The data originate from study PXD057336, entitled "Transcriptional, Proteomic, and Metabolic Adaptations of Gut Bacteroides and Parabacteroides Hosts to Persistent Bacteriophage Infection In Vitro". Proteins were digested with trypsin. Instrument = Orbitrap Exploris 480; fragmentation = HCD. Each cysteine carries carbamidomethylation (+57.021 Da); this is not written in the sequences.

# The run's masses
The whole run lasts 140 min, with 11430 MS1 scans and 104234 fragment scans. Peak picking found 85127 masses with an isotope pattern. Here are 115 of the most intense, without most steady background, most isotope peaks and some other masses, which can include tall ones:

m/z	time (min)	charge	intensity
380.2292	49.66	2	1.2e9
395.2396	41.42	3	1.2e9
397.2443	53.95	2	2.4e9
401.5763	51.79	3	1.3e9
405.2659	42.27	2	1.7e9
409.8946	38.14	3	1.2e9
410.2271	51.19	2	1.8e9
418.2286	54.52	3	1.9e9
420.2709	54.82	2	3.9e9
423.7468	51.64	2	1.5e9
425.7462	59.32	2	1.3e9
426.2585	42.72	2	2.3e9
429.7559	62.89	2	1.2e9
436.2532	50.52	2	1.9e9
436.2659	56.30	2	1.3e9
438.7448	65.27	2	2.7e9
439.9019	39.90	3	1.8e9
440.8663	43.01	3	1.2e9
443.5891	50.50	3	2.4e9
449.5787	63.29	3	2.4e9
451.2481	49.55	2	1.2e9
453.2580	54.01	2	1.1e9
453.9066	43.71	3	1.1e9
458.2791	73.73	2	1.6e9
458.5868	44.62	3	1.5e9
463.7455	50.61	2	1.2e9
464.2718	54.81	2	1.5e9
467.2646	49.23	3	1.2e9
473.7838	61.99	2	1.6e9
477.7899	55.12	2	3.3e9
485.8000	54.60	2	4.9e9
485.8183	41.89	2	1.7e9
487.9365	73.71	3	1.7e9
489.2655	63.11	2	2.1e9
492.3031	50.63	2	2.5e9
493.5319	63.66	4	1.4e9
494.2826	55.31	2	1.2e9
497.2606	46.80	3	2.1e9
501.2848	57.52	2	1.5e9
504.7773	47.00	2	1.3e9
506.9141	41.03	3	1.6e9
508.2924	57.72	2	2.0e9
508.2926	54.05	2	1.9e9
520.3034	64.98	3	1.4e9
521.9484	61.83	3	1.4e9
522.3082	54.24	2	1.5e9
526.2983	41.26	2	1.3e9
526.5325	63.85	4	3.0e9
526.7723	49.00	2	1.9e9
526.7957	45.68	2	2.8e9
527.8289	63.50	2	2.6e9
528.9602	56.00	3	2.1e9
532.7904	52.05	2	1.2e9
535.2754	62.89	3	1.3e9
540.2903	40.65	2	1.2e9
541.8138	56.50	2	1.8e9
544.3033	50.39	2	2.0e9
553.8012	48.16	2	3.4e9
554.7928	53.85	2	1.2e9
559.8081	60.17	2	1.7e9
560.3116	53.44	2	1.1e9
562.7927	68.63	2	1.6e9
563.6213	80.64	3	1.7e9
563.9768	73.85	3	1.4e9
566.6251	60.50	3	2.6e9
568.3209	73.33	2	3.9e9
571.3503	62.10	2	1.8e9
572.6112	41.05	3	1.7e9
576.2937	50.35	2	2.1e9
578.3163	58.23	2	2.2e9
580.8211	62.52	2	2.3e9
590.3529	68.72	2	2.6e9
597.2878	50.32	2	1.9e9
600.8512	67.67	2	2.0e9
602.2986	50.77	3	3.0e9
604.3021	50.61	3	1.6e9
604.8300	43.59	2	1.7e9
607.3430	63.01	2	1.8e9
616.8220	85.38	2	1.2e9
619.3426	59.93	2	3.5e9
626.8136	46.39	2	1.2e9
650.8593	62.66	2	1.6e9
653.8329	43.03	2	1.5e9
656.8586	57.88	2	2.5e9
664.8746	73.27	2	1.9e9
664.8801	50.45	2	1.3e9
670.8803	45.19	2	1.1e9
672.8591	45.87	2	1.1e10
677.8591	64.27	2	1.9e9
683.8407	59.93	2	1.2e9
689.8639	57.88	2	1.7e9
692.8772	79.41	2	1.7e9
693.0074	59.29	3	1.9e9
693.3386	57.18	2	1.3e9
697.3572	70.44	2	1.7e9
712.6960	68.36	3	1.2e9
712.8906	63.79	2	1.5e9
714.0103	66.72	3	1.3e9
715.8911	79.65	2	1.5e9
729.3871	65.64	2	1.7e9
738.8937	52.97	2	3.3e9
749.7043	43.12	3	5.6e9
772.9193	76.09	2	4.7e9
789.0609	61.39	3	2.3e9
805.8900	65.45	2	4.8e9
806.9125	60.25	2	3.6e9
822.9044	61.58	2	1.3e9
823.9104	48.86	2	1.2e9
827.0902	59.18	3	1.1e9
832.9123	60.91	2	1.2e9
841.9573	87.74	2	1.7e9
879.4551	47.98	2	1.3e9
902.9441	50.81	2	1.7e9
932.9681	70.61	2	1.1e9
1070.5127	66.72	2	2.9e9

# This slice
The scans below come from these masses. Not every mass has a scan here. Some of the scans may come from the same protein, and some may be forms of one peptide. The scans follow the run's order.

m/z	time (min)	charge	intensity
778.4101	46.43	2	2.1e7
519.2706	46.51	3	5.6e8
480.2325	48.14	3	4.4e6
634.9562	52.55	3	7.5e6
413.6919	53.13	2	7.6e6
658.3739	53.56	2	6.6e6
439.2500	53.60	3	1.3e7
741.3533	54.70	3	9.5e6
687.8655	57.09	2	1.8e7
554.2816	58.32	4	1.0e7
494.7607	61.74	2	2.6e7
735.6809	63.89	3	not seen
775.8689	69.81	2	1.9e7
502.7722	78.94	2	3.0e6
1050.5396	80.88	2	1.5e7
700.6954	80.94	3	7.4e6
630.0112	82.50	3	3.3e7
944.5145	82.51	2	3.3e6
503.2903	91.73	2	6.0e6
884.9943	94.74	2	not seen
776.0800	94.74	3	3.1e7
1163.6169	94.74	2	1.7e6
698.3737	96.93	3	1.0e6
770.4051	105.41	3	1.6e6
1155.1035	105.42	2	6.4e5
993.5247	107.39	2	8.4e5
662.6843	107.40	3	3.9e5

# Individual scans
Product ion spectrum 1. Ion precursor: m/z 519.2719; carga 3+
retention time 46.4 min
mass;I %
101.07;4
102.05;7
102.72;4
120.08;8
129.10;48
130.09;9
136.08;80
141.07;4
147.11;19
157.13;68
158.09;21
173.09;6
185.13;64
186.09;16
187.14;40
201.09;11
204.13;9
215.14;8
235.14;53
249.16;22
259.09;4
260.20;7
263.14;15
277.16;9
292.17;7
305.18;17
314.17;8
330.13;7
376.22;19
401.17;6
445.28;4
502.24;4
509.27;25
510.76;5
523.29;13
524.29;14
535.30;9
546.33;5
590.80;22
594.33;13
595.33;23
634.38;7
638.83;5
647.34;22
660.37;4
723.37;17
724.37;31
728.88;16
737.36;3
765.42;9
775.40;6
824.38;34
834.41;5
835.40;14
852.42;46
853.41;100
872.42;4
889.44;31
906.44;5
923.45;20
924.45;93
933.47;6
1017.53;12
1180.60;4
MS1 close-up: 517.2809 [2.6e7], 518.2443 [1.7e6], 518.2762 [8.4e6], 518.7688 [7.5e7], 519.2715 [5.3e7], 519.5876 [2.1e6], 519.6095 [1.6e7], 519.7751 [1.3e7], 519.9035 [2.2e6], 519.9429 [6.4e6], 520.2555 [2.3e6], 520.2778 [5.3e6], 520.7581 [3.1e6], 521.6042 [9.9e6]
Candidate: VYLYKNDNTNALK
Assignment confidence: 90%
What each peak is:
- 147.11: y1
- 260.20: y2
- 445.28: y4
- 546.33: y5
- 660.37: y6
- 775.40: y7
- 889.44: y8
- 1017.53: y9
- 509.27: y9^2+
- 1180.60: y10
- 590.80: y10^2+
- 647.34: y11^2+
- 728.88: y12^2+
- 263.14: b2
- 376.22: b3
- 129.10: y1-H2O
- 130.09: y1-NH3
- 872.42: y8-NH3
- 638.83: y11-NH3^2+
- 235.14: a2
- 136.08: immonium Y
Further peaks fit a co-eluting peptide: IAEEAFATGK (2+), giving b2 185.13, y2 204.13, y3 305.18, b3 314.17, y5 523.29, y6 594.33, y7 723.37, y9 923.45

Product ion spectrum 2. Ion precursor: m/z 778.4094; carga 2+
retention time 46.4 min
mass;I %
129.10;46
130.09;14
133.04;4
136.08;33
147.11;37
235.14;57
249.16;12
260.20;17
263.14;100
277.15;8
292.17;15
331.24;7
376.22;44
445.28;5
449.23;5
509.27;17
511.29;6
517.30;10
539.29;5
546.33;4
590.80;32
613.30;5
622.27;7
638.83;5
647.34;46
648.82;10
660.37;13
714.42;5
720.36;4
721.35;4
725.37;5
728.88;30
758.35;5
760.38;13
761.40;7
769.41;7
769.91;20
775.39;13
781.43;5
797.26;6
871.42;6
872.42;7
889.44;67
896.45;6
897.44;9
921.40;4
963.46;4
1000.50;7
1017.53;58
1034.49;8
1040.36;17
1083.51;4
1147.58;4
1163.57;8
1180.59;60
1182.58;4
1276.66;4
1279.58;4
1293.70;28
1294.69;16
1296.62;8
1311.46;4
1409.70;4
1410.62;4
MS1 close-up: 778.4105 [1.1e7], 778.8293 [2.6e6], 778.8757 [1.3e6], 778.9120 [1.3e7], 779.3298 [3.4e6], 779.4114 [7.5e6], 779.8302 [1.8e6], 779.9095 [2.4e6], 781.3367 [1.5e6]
The same neutral mass as scan 1, at another charge and at about the same time. The peaks in common include scan 1's y7, y8, y9, y9^2+, y10, y10^2+, y11^2+ and y12^2+.
Candidate: VYLYKNDNTNALK
Assignment confidence: 99%
What each peak is:
- 147.11: y1
- 260.20: y2
- 445.28: y4
- 546.33: y5
- 660.37: y6
- 775.39: y7
- 889.44: y8
- 1017.53: y9
- 509.27: y9^2+
- 1180.59: y10
- 590.80: y10^2+
- 647.34: y11^2+
- 728.88: y12^2+
- 263.14: b2
- 376.22: b3
- 539.29: b4
- 781.43: b6
- 896.45: b7
- 1296.62: b11
- 648.82: b11^2+
- 1409.70: b12
- 129.10: y1-H2O
- 130.09: y1-NH3
- 871.42: y8-H2O
- 872.42: y8-NH3
- 1000.50: y9-NH3
- 1163.57: y10-NH3
- 1276.66: y11-NH3
- 638.83: y11-NH3^2+
- 720.36: y12-NH3^2+
- 1279.58: b11-NH3
- 235.14: a2
- 511.29: a4
- 249.16: internal-YL-CO
- 277.15: internal-YL
- 292.17: internal-YK
- 136.08: immonium Y

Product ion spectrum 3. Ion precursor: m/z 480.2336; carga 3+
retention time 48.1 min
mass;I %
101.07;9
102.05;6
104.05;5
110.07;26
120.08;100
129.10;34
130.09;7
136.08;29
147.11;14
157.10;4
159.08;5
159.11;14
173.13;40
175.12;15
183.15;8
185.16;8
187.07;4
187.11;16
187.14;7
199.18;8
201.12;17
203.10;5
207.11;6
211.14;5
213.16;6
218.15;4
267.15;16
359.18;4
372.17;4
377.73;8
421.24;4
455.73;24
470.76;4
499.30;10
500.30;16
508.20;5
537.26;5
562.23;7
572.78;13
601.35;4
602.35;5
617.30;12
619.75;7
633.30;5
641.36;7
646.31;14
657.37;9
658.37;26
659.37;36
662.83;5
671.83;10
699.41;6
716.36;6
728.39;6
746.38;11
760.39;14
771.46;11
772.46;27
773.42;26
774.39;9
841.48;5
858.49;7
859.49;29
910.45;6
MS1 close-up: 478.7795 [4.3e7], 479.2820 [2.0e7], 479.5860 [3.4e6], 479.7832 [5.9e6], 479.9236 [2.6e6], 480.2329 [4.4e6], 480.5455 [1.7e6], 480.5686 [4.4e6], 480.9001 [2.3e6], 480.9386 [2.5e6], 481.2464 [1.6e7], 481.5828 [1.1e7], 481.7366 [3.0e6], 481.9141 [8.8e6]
Candidate: FFAYHGVGQQER
Assignment confidence: 99%
What each peak is:
- 175.12: y1
- 617.30: y5
- 716.36: y6
- 910.45: y8
- 455.73: y8^2+
- 537.26: y9^2+
- 572.78: y10^2+
- 646.31: y11^2+
- 267.15: a2
- 372.17: internal-AYH
- 101.07: immonium Q
- 102.05: immonium E
- 110.07: immonium H
- 120.08: immonium F
- 136.08: immonium Y

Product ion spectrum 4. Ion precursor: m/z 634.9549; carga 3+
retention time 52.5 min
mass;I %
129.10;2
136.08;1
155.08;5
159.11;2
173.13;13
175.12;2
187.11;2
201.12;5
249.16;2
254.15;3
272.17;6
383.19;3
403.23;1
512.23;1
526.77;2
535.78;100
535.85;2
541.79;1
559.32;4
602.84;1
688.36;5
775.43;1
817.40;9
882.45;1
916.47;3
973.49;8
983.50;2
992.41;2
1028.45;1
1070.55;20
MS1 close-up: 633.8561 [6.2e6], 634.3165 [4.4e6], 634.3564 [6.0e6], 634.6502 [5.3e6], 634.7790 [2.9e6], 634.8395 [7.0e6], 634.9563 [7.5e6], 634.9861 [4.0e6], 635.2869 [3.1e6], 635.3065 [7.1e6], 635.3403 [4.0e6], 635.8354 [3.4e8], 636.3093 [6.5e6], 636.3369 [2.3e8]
Candidate: AGNTEMIESEYKYDPR
Assignment confidence: 60%
Also possible: another sequence or form (40%)
What each peak is:
- 175.12: y1
- 272.17: y2
- 136.08: immonium Y
Further peaks fit a co-eluting peptide: TVPGVEEGVVER (2+), giving b2 201.12, y3 403.23, y5 559.32, y6 688.36, y7 817.40, y8 916.47, y9 973.49, y10 1070.55

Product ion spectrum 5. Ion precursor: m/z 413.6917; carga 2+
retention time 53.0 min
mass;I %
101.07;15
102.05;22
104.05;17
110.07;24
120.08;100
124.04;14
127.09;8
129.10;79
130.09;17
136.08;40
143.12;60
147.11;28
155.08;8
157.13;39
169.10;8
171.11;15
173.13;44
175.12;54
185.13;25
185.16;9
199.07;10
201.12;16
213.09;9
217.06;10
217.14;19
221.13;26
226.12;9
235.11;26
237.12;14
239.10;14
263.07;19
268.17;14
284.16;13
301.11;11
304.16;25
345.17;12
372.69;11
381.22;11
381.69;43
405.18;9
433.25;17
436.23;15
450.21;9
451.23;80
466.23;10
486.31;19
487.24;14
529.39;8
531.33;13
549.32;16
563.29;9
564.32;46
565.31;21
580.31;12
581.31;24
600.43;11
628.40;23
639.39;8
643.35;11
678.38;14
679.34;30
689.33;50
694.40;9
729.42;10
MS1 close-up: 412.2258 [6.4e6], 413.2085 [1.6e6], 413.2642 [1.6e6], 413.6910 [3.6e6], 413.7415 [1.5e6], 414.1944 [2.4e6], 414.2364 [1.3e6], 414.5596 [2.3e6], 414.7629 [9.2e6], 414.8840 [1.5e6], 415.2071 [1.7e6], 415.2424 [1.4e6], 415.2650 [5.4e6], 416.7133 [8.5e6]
Candidate: not identified

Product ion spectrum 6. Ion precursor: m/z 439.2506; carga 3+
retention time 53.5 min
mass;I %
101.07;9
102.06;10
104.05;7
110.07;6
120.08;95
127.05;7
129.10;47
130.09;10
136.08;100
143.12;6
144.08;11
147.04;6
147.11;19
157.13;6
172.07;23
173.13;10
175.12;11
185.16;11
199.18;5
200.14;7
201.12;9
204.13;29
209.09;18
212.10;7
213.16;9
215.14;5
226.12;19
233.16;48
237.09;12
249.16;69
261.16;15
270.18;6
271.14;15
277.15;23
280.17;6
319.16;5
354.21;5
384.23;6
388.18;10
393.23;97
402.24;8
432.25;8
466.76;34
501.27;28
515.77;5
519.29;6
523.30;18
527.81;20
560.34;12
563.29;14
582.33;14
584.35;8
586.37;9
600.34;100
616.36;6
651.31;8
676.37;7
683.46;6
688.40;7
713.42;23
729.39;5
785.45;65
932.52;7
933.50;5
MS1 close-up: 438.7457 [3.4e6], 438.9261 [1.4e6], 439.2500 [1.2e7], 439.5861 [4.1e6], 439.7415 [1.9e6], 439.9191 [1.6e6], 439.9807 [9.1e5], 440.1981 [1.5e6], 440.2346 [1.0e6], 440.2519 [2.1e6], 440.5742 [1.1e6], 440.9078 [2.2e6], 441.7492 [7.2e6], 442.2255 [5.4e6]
Candidate: NGVLFPQKIDGK
Assignment confidence: 99%
What each peak is:
- 147.11: y1
- 204.13: y2
- 319.16: y3
- 432.25: y4
- 560.34: y5
- 688.40: y6
- 785.45: y7
- 393.23: y7^2+
- 932.52: y8
- 466.76: y8^2+
- 523.30: y9^2+
- 172.07: b2
- 271.14: b3
- 384.23: b4
- 129.10: y1-H2O
- 130.09: y1-NH3
- 144.08: a2
- 270.18: internal-GVL
- 354.21: internal-PQK
- 582.33: internal-PQKID
- 101.07: immonium Q
- 120.08: immonium F

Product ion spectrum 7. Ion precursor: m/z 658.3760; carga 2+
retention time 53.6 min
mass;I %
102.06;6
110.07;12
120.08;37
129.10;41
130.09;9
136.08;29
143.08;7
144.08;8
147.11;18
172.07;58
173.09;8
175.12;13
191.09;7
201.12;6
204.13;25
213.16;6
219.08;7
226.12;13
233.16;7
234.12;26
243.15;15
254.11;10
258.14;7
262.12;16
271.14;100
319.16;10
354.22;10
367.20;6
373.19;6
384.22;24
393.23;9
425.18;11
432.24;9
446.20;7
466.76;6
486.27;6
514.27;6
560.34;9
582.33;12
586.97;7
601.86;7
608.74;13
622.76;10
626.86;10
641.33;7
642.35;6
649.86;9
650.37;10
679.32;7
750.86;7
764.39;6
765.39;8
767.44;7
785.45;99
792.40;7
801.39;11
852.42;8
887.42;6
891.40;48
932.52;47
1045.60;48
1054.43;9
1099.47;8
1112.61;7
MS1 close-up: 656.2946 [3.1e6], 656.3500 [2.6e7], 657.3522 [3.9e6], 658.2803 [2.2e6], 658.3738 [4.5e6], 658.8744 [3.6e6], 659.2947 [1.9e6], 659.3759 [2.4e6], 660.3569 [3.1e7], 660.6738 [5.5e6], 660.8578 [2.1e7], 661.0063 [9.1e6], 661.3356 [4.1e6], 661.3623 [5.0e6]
The same neutral mass as scan 6, at another charge and at about the same time. The peaks in common include that scan's y2, y3, y4, y5, y7, y7^2+, y8 and y8^2+.
Candidate: NGVLFPQKIDGK
Assignment confidence: 90%
What each peak is:
- 147.11: y1
- 204.13: y2
- 319.16: y3
- 432.24: y4
- 560.34: y5
- 785.45: y7
- 393.23: y7^2+
- 932.52: y8
- 466.76: y8^2+
- 1045.60: y9
- 172.07: b2
- 271.14: b3
- 384.22: b4
- 1112.61: b10
- 129.10: y1-H2O
- 130.09: y1-NH3
- 767.44: y7-H2O
- 254.11: b3-NH3
- 367.20: b4-NH3
- 514.27: b5-NH3
- 144.08: a2
- 243.15: a3
- 649.86: prec-NH3^2+
- 213.16: internal-VL
- 226.12: internal-PQ
- 354.22: internal-PQK
- 373.19: internal-FPQ
- 486.27: internal-LFPQ
- 582.33: internal-PQKID
- 120.08: immonium F

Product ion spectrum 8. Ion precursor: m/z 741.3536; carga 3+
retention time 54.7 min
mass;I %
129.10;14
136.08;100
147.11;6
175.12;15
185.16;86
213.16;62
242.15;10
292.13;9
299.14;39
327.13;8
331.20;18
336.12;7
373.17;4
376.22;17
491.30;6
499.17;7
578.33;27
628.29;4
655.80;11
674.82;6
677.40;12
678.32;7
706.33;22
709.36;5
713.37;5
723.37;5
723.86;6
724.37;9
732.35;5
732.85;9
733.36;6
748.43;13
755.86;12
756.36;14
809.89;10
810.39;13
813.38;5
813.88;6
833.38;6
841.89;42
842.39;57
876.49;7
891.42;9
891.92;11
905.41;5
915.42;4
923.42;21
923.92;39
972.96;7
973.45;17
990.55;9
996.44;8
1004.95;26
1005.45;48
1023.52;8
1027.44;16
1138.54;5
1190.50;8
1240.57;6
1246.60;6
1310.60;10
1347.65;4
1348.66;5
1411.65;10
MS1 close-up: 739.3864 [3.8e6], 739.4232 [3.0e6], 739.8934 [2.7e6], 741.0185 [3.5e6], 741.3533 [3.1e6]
Candidate: LVYYGDVTGDDM[+15.9949]QAVSSTKR selected as M+1
Assignment confidence: 99%
What each peak is:
- 175.12: y1
- 491.30: y4
- 578.33: y5
- 677.40: y6
- 748.43: y7
- 876.49: y8
- 1023.52: y9
- 1138.54: y10
- 1310.60: y12
- 655.80: y12^2+
- 1411.65: y13
- 706.33: y13^2+
- 755.86: y14^2+
- 813.38: y15^2+
- 841.89: y16^2+
- 923.42: y17^2+
- 1004.95: y18^2+
- 213.16: b2
- 376.22: b3
- 1246.60: y12-CH4SO
- 1347.65: y13-CH4SO
- 723.86: y14-CH4SO^2+
- 809.89: y16-CH4SO^2+
- 833.38: y16-NH3^2+
- 891.42: y17-CH4SO^2+
- 996.44: y18-NH3^2+
- 185.16: a2
- 299.14: internal-YY-CO
- 327.13: internal-YY
- 336.12: internal-YGD
- 373.17: internal-GDVT
- 136.08: immonium Y
- 724.37: y14-CH4SO^2+ 13C
- 756.36: y14^2+ 13C
- 810.39: y16-CH4SO^2+ 13C
- 813.88: y15^2+ 13C
- 842.39: y16^2+ 13C
- 891.92: y17-CH4SO^2+ 13C
- 923.92: y17^2+ 13C
- 1005.45: y18^2+ 13C
- 1348.66: y13-CH4SO 13C

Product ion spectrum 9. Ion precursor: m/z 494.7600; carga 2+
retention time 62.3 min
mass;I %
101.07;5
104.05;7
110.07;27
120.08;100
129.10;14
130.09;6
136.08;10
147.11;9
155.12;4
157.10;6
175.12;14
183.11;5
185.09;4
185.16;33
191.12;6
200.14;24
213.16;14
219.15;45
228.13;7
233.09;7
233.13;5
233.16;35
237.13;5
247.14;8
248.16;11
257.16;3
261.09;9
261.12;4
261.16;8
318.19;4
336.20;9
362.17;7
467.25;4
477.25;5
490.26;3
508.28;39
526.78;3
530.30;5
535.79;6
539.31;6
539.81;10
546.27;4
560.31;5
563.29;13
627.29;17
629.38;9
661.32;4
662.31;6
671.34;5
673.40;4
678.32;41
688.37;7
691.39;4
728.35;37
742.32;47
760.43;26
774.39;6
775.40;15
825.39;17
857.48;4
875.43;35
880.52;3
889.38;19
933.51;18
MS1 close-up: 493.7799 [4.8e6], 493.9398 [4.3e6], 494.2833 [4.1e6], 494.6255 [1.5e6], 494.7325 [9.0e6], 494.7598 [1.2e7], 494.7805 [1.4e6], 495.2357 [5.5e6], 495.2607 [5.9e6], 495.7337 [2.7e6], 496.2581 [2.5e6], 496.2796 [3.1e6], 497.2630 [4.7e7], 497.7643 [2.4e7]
Candidate: IFGYPYTK
Assignment confidence: 99%
What each peak is:
- 147.11: y1
- 248.16: y2
- 508.28: y4
- 671.34: y5
- 875.43: y7
- 261.16: b2
- 129.10: y1-H2O
- 130.09: y1-NH3
- 490.26: y4-H2O
- 233.16: a2
- 120.08: immonium F
- 136.08: immonium Y
Further peaks fit a co-eluting peptide: VFDGM[+15.9949]TFR (2+), giving y1 175.12, b2 247.14, b3 362.17, y5 627.29, y6 742.32, y7 889.38

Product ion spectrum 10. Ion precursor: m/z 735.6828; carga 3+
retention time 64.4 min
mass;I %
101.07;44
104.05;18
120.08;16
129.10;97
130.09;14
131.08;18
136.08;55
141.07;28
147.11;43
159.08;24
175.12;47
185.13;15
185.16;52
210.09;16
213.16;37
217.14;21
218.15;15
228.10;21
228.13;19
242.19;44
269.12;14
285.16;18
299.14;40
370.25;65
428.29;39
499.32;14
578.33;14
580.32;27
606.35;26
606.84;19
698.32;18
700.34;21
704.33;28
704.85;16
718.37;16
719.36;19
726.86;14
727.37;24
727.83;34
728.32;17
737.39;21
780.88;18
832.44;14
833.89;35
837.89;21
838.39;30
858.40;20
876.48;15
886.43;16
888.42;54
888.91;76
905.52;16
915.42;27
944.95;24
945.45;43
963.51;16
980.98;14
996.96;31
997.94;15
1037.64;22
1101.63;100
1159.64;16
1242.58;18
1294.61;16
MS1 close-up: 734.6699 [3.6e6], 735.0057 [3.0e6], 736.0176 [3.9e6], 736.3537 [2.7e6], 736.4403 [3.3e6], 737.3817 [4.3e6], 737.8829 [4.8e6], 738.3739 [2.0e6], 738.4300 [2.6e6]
Candidate: LVYYGDVTGDDMQAVSSTKR
Assignment confidence: 90%
Also possible: GTSALTDEENNQIKDEVWR (5%)
Different peptides fit this precursor.
What each peak is, assuming the first:
- 175.12: y1
- 578.33: y5
- 876.48: y8
- 1294.61: y12
- 698.32: y13^2+
- 833.89: y16^2+
- 915.42: y17^2+
- 996.96: y18^2+
- 213.16: b2
- 185.16: a2
- 101.07: immonium Q
- 104.05: immonium M
- 136.08: immonium Y

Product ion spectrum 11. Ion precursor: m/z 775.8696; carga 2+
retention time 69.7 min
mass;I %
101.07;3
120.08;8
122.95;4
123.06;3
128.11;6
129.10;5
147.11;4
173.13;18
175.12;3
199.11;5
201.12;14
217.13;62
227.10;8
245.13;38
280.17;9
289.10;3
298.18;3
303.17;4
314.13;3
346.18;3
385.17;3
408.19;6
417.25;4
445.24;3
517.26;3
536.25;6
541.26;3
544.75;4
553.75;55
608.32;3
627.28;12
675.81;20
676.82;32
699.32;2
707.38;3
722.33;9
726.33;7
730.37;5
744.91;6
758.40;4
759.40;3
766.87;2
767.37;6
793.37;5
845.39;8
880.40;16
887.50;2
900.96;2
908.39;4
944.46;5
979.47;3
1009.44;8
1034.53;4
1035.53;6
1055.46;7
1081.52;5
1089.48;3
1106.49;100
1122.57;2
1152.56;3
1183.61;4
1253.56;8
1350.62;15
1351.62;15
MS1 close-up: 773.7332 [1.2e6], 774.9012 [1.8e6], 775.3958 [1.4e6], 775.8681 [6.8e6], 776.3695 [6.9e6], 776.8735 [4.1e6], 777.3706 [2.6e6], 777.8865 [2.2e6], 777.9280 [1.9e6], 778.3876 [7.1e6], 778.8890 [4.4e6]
Candidate: VTPFPESAWQCTK
Assignment confidence: 99%
What each peak is:
- 147.11: y1
- 408.19: y3
- 536.25: y4
- 722.33: y5
- 793.37: y6
- 880.40: y7
- 1009.44: y8
- 1106.49: y9
- 553.75: y9^2+
- 1253.56: y10
- 627.28: y10^2+
- 1350.62: y11
- 675.81: y11^2+
- 726.33: y12^2+
- 201.12: b2
- 298.18: b3
- 445.24: b4
- 129.10: y1-H2O
- 544.75: y9-H2O^2+
- 280.17: b3-H2O
- 173.13: a2
- 417.25: a4
- 766.87: prec-H2O^2+
- 199.11: internal-TP
- 217.13: internal-PF-CO
- 227.10: internal-PE
- 245.13: internal-PF
- 289.10: internal-QC
- 314.13: internal-PES
- 346.18: internal-TPF
- 385.17: internal-PESA
- 101.07: immonium Q
- 120.08: immonium F
- 1351.62: y11 13C

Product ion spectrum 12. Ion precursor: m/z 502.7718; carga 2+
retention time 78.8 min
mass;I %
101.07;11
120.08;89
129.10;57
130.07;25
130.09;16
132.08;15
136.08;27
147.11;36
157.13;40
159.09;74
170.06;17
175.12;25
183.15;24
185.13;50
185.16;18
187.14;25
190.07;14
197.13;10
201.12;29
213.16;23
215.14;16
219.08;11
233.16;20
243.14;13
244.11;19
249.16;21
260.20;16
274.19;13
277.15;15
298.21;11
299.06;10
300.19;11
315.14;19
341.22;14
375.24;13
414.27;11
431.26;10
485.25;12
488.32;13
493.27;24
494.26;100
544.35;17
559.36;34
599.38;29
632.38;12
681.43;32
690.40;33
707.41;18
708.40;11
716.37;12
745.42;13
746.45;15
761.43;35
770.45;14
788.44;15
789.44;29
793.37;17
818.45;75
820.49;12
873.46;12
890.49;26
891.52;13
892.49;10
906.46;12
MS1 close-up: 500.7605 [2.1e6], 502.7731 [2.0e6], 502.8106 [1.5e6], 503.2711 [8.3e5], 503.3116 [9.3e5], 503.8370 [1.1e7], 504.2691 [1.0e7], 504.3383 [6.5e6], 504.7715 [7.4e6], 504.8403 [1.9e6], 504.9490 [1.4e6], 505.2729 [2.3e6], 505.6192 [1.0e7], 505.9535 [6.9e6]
Candidate: WGAMALLSR
Assignment confidence: 99%
What each peak is:
- 175.12: y1
- 375.24: y3
- 488.32: y4
- 559.36: y5
- 690.40: y6
- 761.43: y7
- 818.45: y8
- 244.11: b2
- 315.14: b3
- 494.26: prec-NH3^2+
- 298.21: internal-ALL
- 159.09: immonium W

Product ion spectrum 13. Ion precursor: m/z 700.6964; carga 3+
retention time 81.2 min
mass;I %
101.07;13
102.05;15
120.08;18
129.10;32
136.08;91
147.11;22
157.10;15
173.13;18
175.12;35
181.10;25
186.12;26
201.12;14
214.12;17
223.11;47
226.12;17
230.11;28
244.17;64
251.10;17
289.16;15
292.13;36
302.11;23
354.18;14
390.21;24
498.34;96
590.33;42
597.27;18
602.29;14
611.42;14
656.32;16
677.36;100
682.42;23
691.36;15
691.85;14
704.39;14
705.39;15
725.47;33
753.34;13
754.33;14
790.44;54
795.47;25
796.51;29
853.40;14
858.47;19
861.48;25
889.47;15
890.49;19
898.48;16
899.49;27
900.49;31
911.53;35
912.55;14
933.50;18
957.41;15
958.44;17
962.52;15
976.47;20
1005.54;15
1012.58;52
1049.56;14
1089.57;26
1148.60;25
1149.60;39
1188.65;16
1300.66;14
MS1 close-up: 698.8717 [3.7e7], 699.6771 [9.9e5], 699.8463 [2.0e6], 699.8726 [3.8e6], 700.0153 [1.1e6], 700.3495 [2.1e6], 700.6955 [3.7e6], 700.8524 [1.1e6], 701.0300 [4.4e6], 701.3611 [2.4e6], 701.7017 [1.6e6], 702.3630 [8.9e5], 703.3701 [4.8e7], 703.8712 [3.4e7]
Candidate: YQPQQNESITDANIPLIR
Assignment confidence: 90%
What each peak is:
- 175.12: y1
- 498.34: y4
- 611.42: y5
- 725.47: y6
- 796.51: y7
- 911.53: y8
- 1012.58: y9
- 292.13: b2
- 957.41: b8-H2O
- 354.18: internal-QPQ
- 597.27: internal-PQQNE
- 101.07: immonium Q
- 102.05: immonium E
- 136.08: immonium Y

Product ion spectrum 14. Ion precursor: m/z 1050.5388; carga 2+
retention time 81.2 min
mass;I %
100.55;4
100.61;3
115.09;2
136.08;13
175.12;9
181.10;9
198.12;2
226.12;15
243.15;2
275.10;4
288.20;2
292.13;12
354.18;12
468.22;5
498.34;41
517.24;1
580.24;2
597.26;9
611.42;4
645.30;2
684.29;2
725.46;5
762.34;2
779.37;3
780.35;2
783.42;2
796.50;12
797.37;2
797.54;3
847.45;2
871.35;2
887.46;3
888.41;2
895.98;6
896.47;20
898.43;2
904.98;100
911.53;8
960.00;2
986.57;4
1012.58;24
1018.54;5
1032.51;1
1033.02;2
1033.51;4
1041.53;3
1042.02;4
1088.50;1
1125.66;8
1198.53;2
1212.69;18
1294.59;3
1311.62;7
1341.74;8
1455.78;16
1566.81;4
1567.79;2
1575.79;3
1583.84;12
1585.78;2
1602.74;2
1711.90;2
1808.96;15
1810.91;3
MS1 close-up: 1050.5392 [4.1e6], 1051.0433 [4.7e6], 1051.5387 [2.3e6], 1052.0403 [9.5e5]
Same neutral mass as scan 13, in a different charge state and at about the same time. The peaks in common include that scan's b2, y1, y4, y5, y6, y7, y8 and y9.
Candidate: YQPQQNESITDANIPLIR
Assignment confidence: 99%
What each peak is:
- 175.12: y1
- 288.20: y2
- 498.34: y4
- 611.42: y5
- 725.46: y6
- 796.50: y7
- 911.53: y8
- 1012.58: y9
- 1125.66: y10
- 1212.69: y11
- 1341.74: y12
- 1455.78: y13
- 1583.84: y14
- 1711.90: y15
- 1808.96: y16
- 904.98: y16^2+
- 292.13: b2
- 517.24: b4
- 645.30: b5
- 1088.50: b9
- 1602.74: b14
- 1566.81: y14-NH3
- 783.42: y14-H2O^2+
- 847.45: y15-H2O^2+
- 895.98: y16-H2O^2+
- 896.47: y16-NH3^2+
- 960.00: y17-H2O^2+
- 275.10: b2-NH3
- 1041.53: prec-H2O^2+
- 1042.02: prec-NH3^2+
- 198.12: internal-QP-CO
- 226.12: internal-QP
- 354.18: internal-QPQ
- 468.22: internal-PQQN
- 597.26: internal-PQQNE
- 684.29: internal-PQQNES
- 136.08: immonium Y

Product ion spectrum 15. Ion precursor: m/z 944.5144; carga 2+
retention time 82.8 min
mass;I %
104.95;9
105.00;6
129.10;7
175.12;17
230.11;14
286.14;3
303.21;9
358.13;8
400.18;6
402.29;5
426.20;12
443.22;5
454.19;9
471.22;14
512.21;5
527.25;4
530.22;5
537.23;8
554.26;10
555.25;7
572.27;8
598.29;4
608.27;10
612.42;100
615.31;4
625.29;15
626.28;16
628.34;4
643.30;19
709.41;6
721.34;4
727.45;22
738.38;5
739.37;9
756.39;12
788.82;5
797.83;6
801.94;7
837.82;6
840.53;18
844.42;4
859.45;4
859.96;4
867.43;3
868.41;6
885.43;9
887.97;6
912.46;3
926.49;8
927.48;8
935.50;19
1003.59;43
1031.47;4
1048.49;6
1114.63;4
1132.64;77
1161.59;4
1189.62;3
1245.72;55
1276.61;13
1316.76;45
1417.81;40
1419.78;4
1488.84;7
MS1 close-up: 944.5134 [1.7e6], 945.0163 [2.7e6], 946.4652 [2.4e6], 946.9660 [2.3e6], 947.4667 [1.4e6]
Candidate: LGDNATAIEYLDPIVKR
Assignment confidence: 99%
What each peak is:
- 175.12: y1
- 303.21: y2
- 402.29: y3
- 612.42: y5
- 727.45: y6
- 840.53: y7
- 1003.59: y8
- 1132.64: y9
- 1245.72: y10
- 1316.76: y11
- 1417.81: y12
- 709.41: y12^2+
- 1488.84: y13
- 801.94: y14^2+
- 859.45: y15^2+
- 887.97: y16^2+
- 286.14: b3
- 400.18: b4
- 471.22: b5
- 572.27: b6
- 643.30: b7
- 756.39: b8
- 885.43: b9
- 1048.49: b10
- 1161.59: b11
- 1276.61: b12
- 1114.63: y9-H2O
- 454.19: b5-NH3
- 554.26: b6-H2O
- 555.25: b6-NH3
- 625.29: b7-H2O
- 626.28: b7-NH3
- 738.38: b8-H2O
- 739.37: b8-NH3
- 867.43: b9-H2O
- 868.41: b9-NH3
- 1031.47: b10-NH3
- 443.22: a5
- 615.31: a7
- 935.50: prec-H2O^2+
- 859.96: y15^2+ 13C

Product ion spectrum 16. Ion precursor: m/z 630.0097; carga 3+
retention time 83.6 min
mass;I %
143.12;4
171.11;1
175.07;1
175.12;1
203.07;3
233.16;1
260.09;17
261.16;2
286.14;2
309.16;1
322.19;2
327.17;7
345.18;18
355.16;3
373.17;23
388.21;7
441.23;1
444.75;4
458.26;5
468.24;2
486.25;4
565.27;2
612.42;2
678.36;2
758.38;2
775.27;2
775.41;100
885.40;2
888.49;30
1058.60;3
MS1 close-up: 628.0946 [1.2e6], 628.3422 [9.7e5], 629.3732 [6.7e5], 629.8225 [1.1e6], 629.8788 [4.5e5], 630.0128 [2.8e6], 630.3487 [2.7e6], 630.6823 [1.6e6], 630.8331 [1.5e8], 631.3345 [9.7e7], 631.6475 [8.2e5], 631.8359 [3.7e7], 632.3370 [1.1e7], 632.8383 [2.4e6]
Same neutral mass as scan 15, in a different charge state. Shared peaks include that scan's b3, y1 and y5.
Candidate: LGDNATAIEYLDPIVKR
Assignment confidence: 90%
What each peak is:
- 175.12: y1
- 612.42: y5
- 171.11: b2
- 286.14: b3
- 143.12: a2
Further peaks fit a co-eluting peptide: SDGIIPLNEFR (2+), giving b2 203.07, b3 260.09, y2 322.19, b4 373.17, b5 486.25, y4 565.27, y5 678.36, y6 775.41, y7 888.49, y9 1058.60

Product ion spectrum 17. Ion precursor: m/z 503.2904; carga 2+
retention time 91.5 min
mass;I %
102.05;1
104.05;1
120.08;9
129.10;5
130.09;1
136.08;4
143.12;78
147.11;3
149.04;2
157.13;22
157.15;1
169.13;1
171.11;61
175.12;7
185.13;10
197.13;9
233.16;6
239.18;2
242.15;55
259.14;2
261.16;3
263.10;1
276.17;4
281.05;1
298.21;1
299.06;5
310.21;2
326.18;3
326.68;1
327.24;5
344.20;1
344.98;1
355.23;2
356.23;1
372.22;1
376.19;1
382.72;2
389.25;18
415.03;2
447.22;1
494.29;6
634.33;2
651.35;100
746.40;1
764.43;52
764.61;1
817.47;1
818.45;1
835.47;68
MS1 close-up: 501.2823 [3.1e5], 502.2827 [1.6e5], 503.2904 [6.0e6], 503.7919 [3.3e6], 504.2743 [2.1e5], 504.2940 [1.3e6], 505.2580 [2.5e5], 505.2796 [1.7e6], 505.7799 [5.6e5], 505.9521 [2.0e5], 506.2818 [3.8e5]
Candidate: GLALFDLTR
Assignment confidence: 99%
What each peak is:
- 175.12: y1
- 276.17: y2
- 389.25: y3
- 651.35: y5
- 326.18: y5^2+
- 764.43: y6
- 382.72: y6^2+
- 835.47: y7
- 171.11: b2
- 242.15: b3
- 355.23: b4
- 259.14: y2-NH3
- 372.22: y3-NH3
- 143.12: a2
- 327.24: a4
- 494.29: prec-H2O^2+
- 157.13: internal-LA-CO
- 185.13: internal-LA
- 233.16: internal-LF-CO
- 261.16: internal-LF
- 263.10: internal-FD
- 298.21: internal-LAL
- 447.22: internal-ALFD
- 120.08: immonium F

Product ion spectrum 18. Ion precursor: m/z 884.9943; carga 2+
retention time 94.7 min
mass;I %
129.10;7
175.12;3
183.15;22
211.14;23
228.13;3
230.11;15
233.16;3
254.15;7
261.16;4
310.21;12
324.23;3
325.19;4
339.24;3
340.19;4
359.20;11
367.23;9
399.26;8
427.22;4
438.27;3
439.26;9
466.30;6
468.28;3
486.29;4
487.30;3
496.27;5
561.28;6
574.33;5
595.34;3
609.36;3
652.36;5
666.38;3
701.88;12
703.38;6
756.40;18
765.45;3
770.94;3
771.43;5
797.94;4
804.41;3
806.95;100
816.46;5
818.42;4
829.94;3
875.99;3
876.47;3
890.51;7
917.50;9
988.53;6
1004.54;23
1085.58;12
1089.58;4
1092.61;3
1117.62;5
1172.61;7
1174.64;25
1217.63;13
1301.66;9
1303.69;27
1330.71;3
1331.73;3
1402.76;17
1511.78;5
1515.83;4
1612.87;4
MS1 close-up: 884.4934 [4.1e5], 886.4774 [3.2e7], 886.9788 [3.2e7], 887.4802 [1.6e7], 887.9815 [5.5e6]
Candidate: GVPIVEGLSTIESKPSR
Assignment confidence: 99%
What each peak is:
- 175.12: y1
- 359.20: y3
- 487.30: y4
- 574.33: y5
- 703.38: y6
- 816.46: y7
- 917.50: y8
- 1004.54: y9
- 1117.62: y10
- 1174.64: y11
- 1303.69: y12
- 1402.76: y13
- 701.88: y13^2+
- 1515.83: y14
- 806.95: y15^2+
- 254.15: b3
- 367.23: b4
- 466.30: b5
- 595.34: b6
- 765.45: b8
- 797.94: b16^2+
- 129.10: a2
- 339.24: a4
- 875.99: prec-H2O^2+
- 183.15: internal-PI-CO
- 211.14: internal-PI
- 310.21: internal-VPI
- 439.26: internal-PIVE
- 496.27: internal-PIVEG
- 609.36: internal-PIVEGL

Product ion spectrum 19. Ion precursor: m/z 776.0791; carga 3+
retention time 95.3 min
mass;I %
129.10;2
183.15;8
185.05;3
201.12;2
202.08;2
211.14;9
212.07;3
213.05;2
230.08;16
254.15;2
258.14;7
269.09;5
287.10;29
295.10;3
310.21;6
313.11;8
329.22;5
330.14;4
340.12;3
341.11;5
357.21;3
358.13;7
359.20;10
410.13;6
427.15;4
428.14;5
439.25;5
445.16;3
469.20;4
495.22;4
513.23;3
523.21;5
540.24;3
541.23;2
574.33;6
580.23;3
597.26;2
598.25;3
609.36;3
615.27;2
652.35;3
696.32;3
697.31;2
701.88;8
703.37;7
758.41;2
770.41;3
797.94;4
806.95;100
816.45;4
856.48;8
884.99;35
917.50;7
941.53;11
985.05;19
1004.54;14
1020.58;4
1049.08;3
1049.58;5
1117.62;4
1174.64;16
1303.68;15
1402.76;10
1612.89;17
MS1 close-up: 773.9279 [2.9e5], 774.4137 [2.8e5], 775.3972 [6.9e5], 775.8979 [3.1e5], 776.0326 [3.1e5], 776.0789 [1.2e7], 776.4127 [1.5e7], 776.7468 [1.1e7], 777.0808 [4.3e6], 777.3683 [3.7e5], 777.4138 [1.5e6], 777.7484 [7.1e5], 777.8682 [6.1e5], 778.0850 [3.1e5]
Relative to scan 18, this peptide measures about 557.24 Da heavier. The peaks in common include that scan's y8, y9, y10, y11, y12, y13, y13^2+ and y15^2+.
Candidate: DNGASLGVPIVEGLSTIESKPSR
Assignment confidence: 99%
What each peak is:
- 359.20: y3
- 574.33: y5
- 703.37: y6
- 816.45: y7
- 917.50: y8
- 1004.54: y9
- 1117.62: y10
- 1174.64: y11
- 1303.68: y12
- 1402.76: y13
- 701.88: y13^2+
- 758.41: y14^2+
- 1612.89: y15
- 806.95: y15^2+
- 856.48: y16^2+
- 884.99: y17^2+
- 941.53: y18^2+
- 985.05: y19^2+
- 1020.58: y20^2+
- 1049.08: y21^2+
- 230.08: b2
- 287.10: b3
- 358.13: b4
- 445.16: b5
- 615.27: b7
- 797.94: y15-H2O^2+
- 212.07: b2-H2O
- 213.05: b2-NH3
- 269.09: b3-H2O
- 340.12: b4-H2O
- 341.11: b4-NH3
- 427.15: b5-H2O
- 428.14: b5-NH3
- 540.24: b6-H2O
- 541.23: b6-NH3
- 597.26: b7-H2O
- 598.25: b7-NH3
- 697.31: b8-NH3
- 202.08: a2
- 330.14: a4
- 770.41: prec-NH3^3+
- 183.15: internal-PI-CO
- 201.12: internal-SL
- 211.14: internal-PI
- 254.15: internal-GVP
- 258.14: internal-SLG
- 310.21: internal-VPI
- 357.21: internal-SLGV
- 439.25: internal-PIVE
- 609.36: internal-PIVEGL
- 1049.58: y21^2+ 13C

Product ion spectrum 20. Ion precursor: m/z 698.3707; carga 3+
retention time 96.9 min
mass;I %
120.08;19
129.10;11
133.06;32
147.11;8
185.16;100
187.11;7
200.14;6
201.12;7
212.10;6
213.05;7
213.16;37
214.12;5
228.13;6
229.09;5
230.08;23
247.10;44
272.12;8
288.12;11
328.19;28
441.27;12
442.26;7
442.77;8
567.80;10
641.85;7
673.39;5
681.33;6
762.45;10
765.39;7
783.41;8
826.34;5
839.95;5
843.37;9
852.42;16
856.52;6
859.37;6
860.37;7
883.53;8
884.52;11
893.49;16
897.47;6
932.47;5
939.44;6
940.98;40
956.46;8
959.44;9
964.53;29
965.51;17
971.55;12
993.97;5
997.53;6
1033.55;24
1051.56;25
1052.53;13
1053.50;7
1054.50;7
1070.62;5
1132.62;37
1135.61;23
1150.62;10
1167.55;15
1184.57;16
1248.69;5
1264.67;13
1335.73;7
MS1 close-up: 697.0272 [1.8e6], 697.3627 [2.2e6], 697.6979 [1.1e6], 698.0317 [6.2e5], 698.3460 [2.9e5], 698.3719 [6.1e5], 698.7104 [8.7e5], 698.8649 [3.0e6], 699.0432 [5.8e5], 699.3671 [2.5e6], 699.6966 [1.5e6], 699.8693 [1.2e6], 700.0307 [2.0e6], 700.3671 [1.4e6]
Candidate: VISDLTESIGLLSGDFNKGK
Assignment confidence: 90%
What each peak is:
- 147.11: y1
- 765.39: y7
- 852.42: y8
- 965.51: y9
- 1135.61: y11
- 1248.69: y12
- 1335.73: y13
- 783.41: y15^2+
- 839.95: y16^2+
- 897.47: y17^2+
- 940.98: y18^2+
- 997.53: y19^2+
- 213.16: b2
- 129.10: y1-H2O
- 187.11: y2-NH3
- 932.47: y18-NH3^2+
- 185.16: a2
- 120.08: immonium F
Further peaks fit a co-eluting peptide: VLDLIAHMASVNN (2+), giving y1 133.06, y2 247.10, b3 328.19, b4 441.27, b7 762.45, b8 893.49, y9 956.46, b9 964.53, b10 1051.56, b11 1150.62, y11 1184.57, b12 1264.67

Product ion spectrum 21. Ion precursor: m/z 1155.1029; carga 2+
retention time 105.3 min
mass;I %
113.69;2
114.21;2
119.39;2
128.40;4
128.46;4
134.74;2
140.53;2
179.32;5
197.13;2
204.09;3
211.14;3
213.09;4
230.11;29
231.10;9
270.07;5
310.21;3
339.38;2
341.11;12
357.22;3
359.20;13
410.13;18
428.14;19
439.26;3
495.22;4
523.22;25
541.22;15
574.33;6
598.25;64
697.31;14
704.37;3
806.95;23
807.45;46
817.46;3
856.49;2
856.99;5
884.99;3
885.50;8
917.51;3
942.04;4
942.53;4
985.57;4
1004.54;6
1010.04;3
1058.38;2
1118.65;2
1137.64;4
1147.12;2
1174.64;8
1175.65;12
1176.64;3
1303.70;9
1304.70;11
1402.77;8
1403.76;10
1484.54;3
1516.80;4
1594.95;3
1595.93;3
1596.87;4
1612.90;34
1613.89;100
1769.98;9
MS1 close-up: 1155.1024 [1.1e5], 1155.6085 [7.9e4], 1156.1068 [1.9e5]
Relative to scan 19, this peptide measures about 17.02 Da lighter. Shared peaks include that scan's y9, y11, y12, y13, y15, y15^2+, y16^2+ and y17^2+. Moved by the same mass: scan 19's b3 to 270.07, b4 to 341.11, b5 to 428.14, b7 to 598.25.
Candidate: DN[-17.0265]GASLGVPIVEGLSTIESKPSR
Assignment confidence: 70%
Also possible: another sequence or form (30%)
What each peak is:
- 359.20: y3
- 574.33: y5
- 917.51: y8
- 1004.54: y9
- 1174.64: y11
- 1303.70: y12
- 1402.77: y13
- 1612.90: y15
- 806.95: y15^2+
- 856.49: y16^2+
- 884.99: y17^2+
- 270.07: b3
- 341.11: b4
- 428.14: b5
- 541.22: b6
- 598.25: b7
- 697.31: b8
- 410.13: b5-H2O
- 523.22: b6-H2O
- 197.13: internal-VP
- 211.14: internal-PI
- 310.21: internal-VPI
- 357.22: internal-SLGV
- 439.26: internal-PIVE
- 1175.65: y11 13C
- 1304.70: y12 13C
- 1403.76: y13 13C

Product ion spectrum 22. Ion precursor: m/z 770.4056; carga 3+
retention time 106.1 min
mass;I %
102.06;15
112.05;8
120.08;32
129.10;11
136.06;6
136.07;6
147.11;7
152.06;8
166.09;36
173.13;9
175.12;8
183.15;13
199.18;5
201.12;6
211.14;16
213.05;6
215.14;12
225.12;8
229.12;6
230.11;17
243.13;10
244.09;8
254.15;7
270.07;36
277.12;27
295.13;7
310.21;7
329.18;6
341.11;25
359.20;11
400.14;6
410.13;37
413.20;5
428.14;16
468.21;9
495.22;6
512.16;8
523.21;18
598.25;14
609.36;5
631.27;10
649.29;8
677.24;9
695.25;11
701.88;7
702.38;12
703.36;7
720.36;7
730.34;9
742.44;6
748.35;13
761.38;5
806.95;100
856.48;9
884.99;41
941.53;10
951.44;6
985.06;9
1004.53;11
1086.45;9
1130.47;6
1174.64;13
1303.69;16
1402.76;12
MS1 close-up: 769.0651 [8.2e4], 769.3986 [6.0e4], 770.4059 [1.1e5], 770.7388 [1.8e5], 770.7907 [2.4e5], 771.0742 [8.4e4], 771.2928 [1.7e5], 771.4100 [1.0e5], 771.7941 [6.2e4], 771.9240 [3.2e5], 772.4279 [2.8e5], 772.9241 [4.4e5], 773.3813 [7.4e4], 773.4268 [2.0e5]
Against scan 19, the neutral mass is about 17.02 Da lighter. The peaks in common include that scan's y12, y13, y13^2+, y15^2+, y16^2+, y17^2+, y18^2+ and y19^2+. Moved by the same mass: scan 19's b2 to 213.05, b3 to 270.07, b4 to 341.11, b5 to 428.14, b7 to 598.25.
Candidate: DN[-17.0265]GASLGVPIVEGLSTIESKPSR
Assignment confidence: 70%
Also possible: another sequence or form (30%)
What each peak is:
- 175.12: y1
- 359.20: y3
- 703.36: y6
- 1004.53: y9
- 1174.64: y11
- 1303.69: y12
- 1402.76: y13
- 701.88: y13^2+
- 806.95: y15^2+
- 856.48: y16^2+
- 884.99: y17^2+
- 941.53: y18^2+
- 985.06: y19^2+
- 213.05: b2
- 270.07: b3
- 341.11: b4
- 428.14: b5
- 598.25: b7
- 410.13: b5-H2O
- 523.21: b6-H2O
- 400.14: a5
- 173.13: internal-SL-CO
- 183.15: internal-PI-CO
- 201.12: internal-SL
- 211.14: internal-PI
- 215.14: internal-TI
- 225.12: internal-IE-H2O
- 229.12: internal-VE
- 243.13: internal-IE
- 254.15: internal-GVP
- 310.21: internal-VPI
- 329.18: internal-GASL
- 609.36: internal-PIVEGL
- 102.06: immonium E
- 702.38: y13^2+ 13C

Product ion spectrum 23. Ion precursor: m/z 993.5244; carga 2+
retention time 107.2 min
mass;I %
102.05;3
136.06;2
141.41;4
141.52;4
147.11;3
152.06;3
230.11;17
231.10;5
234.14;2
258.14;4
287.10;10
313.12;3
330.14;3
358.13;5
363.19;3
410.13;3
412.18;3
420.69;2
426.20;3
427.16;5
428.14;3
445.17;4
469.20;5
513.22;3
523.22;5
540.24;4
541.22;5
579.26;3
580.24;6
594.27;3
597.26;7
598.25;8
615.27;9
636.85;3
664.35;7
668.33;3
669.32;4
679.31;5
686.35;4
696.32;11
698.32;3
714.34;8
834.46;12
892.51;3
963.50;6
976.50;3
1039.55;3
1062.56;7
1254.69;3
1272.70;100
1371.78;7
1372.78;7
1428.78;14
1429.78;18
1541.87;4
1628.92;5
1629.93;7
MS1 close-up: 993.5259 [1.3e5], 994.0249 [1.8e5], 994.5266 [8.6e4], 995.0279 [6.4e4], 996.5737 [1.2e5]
Against scan 19, this peptide measures about 340.18 Da lighter. Shared peaks include scan 19's b3, b4, b5 and b7. Moved by the same mass: scan 19's y5 to 234.14 (y2 here), y6 to 363.19 (y3 here), y9 to 664.35 (y6 here), y11 to 834.46 (y8 here), y12 to 963.50 (y9 here).
Candidate: DNGASLGVPIVEGLSTIESK
Assignment confidence: 99%
What each peak is:
- 147.11: y1
- 234.14: y2
- 363.19: y3
- 664.35: y6
- 834.46: y8
- 963.50: y9
- 1062.56: y10
- 1272.70: y12
- 636.85: y12^2+
- 1371.78: y13
- 1428.78: y14
- 1541.87: y15
- 1628.92: y16
- 287.10: b3
- 358.13: b4
- 445.17: b5
- 615.27: b7
- 714.34: b8
- 1254.69: y12-H2O
- 427.16: b5-H2O
- 428.14: b5-NH3
- 540.24: b6-H2O
- 541.22: b6-NH3
- 597.26: b7-H2O
- 598.25: b7-NH3
- 696.32: b8-H2O
- 330.14: a4
- 686.35: a8
- 258.14: internal-SLG
- 102.05: immonium E
- 1372.78: y13 13C
- 1429.78: y14 13C
- 1629.93: y16 13C

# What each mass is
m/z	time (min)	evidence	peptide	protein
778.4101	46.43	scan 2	VYLYKNDNTNALK	RagB/SusD family nutrient uptake outer membrane protein (A0AAQ0RR61)
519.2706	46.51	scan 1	VYLYKNDNTNALK	RagB/SusD family nutrient uptake outer membrane protein (A0AAQ0RR61)
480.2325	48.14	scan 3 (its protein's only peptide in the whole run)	FFAYHGVGQQER	7,8-dihydroneopterin aldolase (A0A139KNQ6) (rests on one peptide)
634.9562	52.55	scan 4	AGNTEMIESEYKYDPR (uncertain)	BT_1033, if the peptide is right
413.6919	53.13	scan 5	unknown	-
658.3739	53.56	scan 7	NGVLFPQKIDGK	BT_1033
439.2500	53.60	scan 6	NGVLFPQKIDGK	BT_1033
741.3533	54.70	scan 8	LVYYGDVTGDDM[+15.9949]QAVSSTKR selected as M+1	RagB/SusD family nutrient uptake outer membrane protein (A0AAQ0RR61)
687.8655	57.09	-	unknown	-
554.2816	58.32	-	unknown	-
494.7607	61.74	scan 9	IFGYPYTK	RagB/SusD family nutrient uptake outer membrane protein (A0AAQ0RR61)
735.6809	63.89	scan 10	LVYYGDVTGDDMQAVSSTKR	RagB/SusD family nutrient uptake outer membrane protein (A0AAQ0RR61)
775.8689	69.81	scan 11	VTPFPESAWQCTK	BT_1033
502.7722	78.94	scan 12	WGAMALLSR	RagB/SusD family nutrient uptake outer membrane protein (A0AAQ0RR61)
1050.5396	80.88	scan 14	YQPQQNESITDANIPLIR	RagB/SusD family nutrient uptake outer membrane protein (A0AAQ0RR61)
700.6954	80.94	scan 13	YQPQQNESITDANIPLIR	RagB/SusD family nutrient uptake outer membrane protein (A0AAQ0RR61)
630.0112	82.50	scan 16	LGDNATAIEYLDPIVKR	RagB/SusD family nutrient uptake outer membrane protein (A0AAQ0RR61)
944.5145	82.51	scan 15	LGDNATAIEYLDPIVKR	RagB/SusD family nutrient uptake outer membrane protein (A0AAQ0RR61)
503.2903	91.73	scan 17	GLALFDLTR	RagB/SusD family nutrient uptake outer membrane protein (A0AAQ0RR61)
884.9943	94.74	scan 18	GVPIVEGLSTIESKPSR	RagB/SusD family nutrient uptake outer membrane protein (A0AAQ0RR61)
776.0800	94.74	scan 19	DNGASLGVPIVEGLSTIESKPSR	RagB/SusD family nutrient uptake outer membrane protein (A0AAQ0RR61)
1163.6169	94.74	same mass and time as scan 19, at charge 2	DNGASLGVPIVEGLSTIESKPSR	RagB/SusD family nutrient uptake outer membrane protein (A0AAQ0RR61)
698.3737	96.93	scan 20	VISDLTESIGLLSGDFNKGK	RagB/SusD family nutrient uptake outer membrane protein (A0AAQ0RR61)
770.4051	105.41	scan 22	DN[-17.0265]GASLGVPIVEGLSTIESKPSR (uncertain)	RagB/SusD family nutrient uptake outer membrane protein (A0AAQ0RR61), if the peptide is right
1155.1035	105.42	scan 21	DN[-17.0265]GASLGVPIVEGLSTIESKPSR (uncertain)	RagB/SusD family nutrient uptake outer membrane protein (A0AAQ0RR61), if the peptide is right
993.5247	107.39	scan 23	DNGASLGVPIVEGLSTIESK	RagB/SusD family nutrient uptake outer membrane protein (A0AAQ0RR61)
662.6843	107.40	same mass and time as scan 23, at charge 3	DNGASLGVPIVEGLSTIESK	RagB/SusD family nutrient uptake outer membrane protein (A0AAQ0RR61)

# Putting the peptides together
- Scans 1, 2, 8, 9, 10, 12, 13, 14, 15, 16, 17, 18, 19, 20 and 23: 11 peptides of RagB/SusD family nutrient uptake outer membrane protein (DWX27_19525, A0AAQ0RR61, Bacteroides intestinalis). These scans cover residues 65-84, 145-184, 194-213, 217-238, 340-357 and 372-388 of its 483 residues. Scans 21 and 22 may belong here too.
- Scans 6, 7 and 11: 2 peptides of 1,4-beta-mannosyl-N-acetylglucosamine phosphorylase (BT_1033, Q8A8Y4, Bacteroides thetaiotaomicron). These scans cover residues 148-159 and 197-209 of its 322 residues. Scan 4 may belong here too.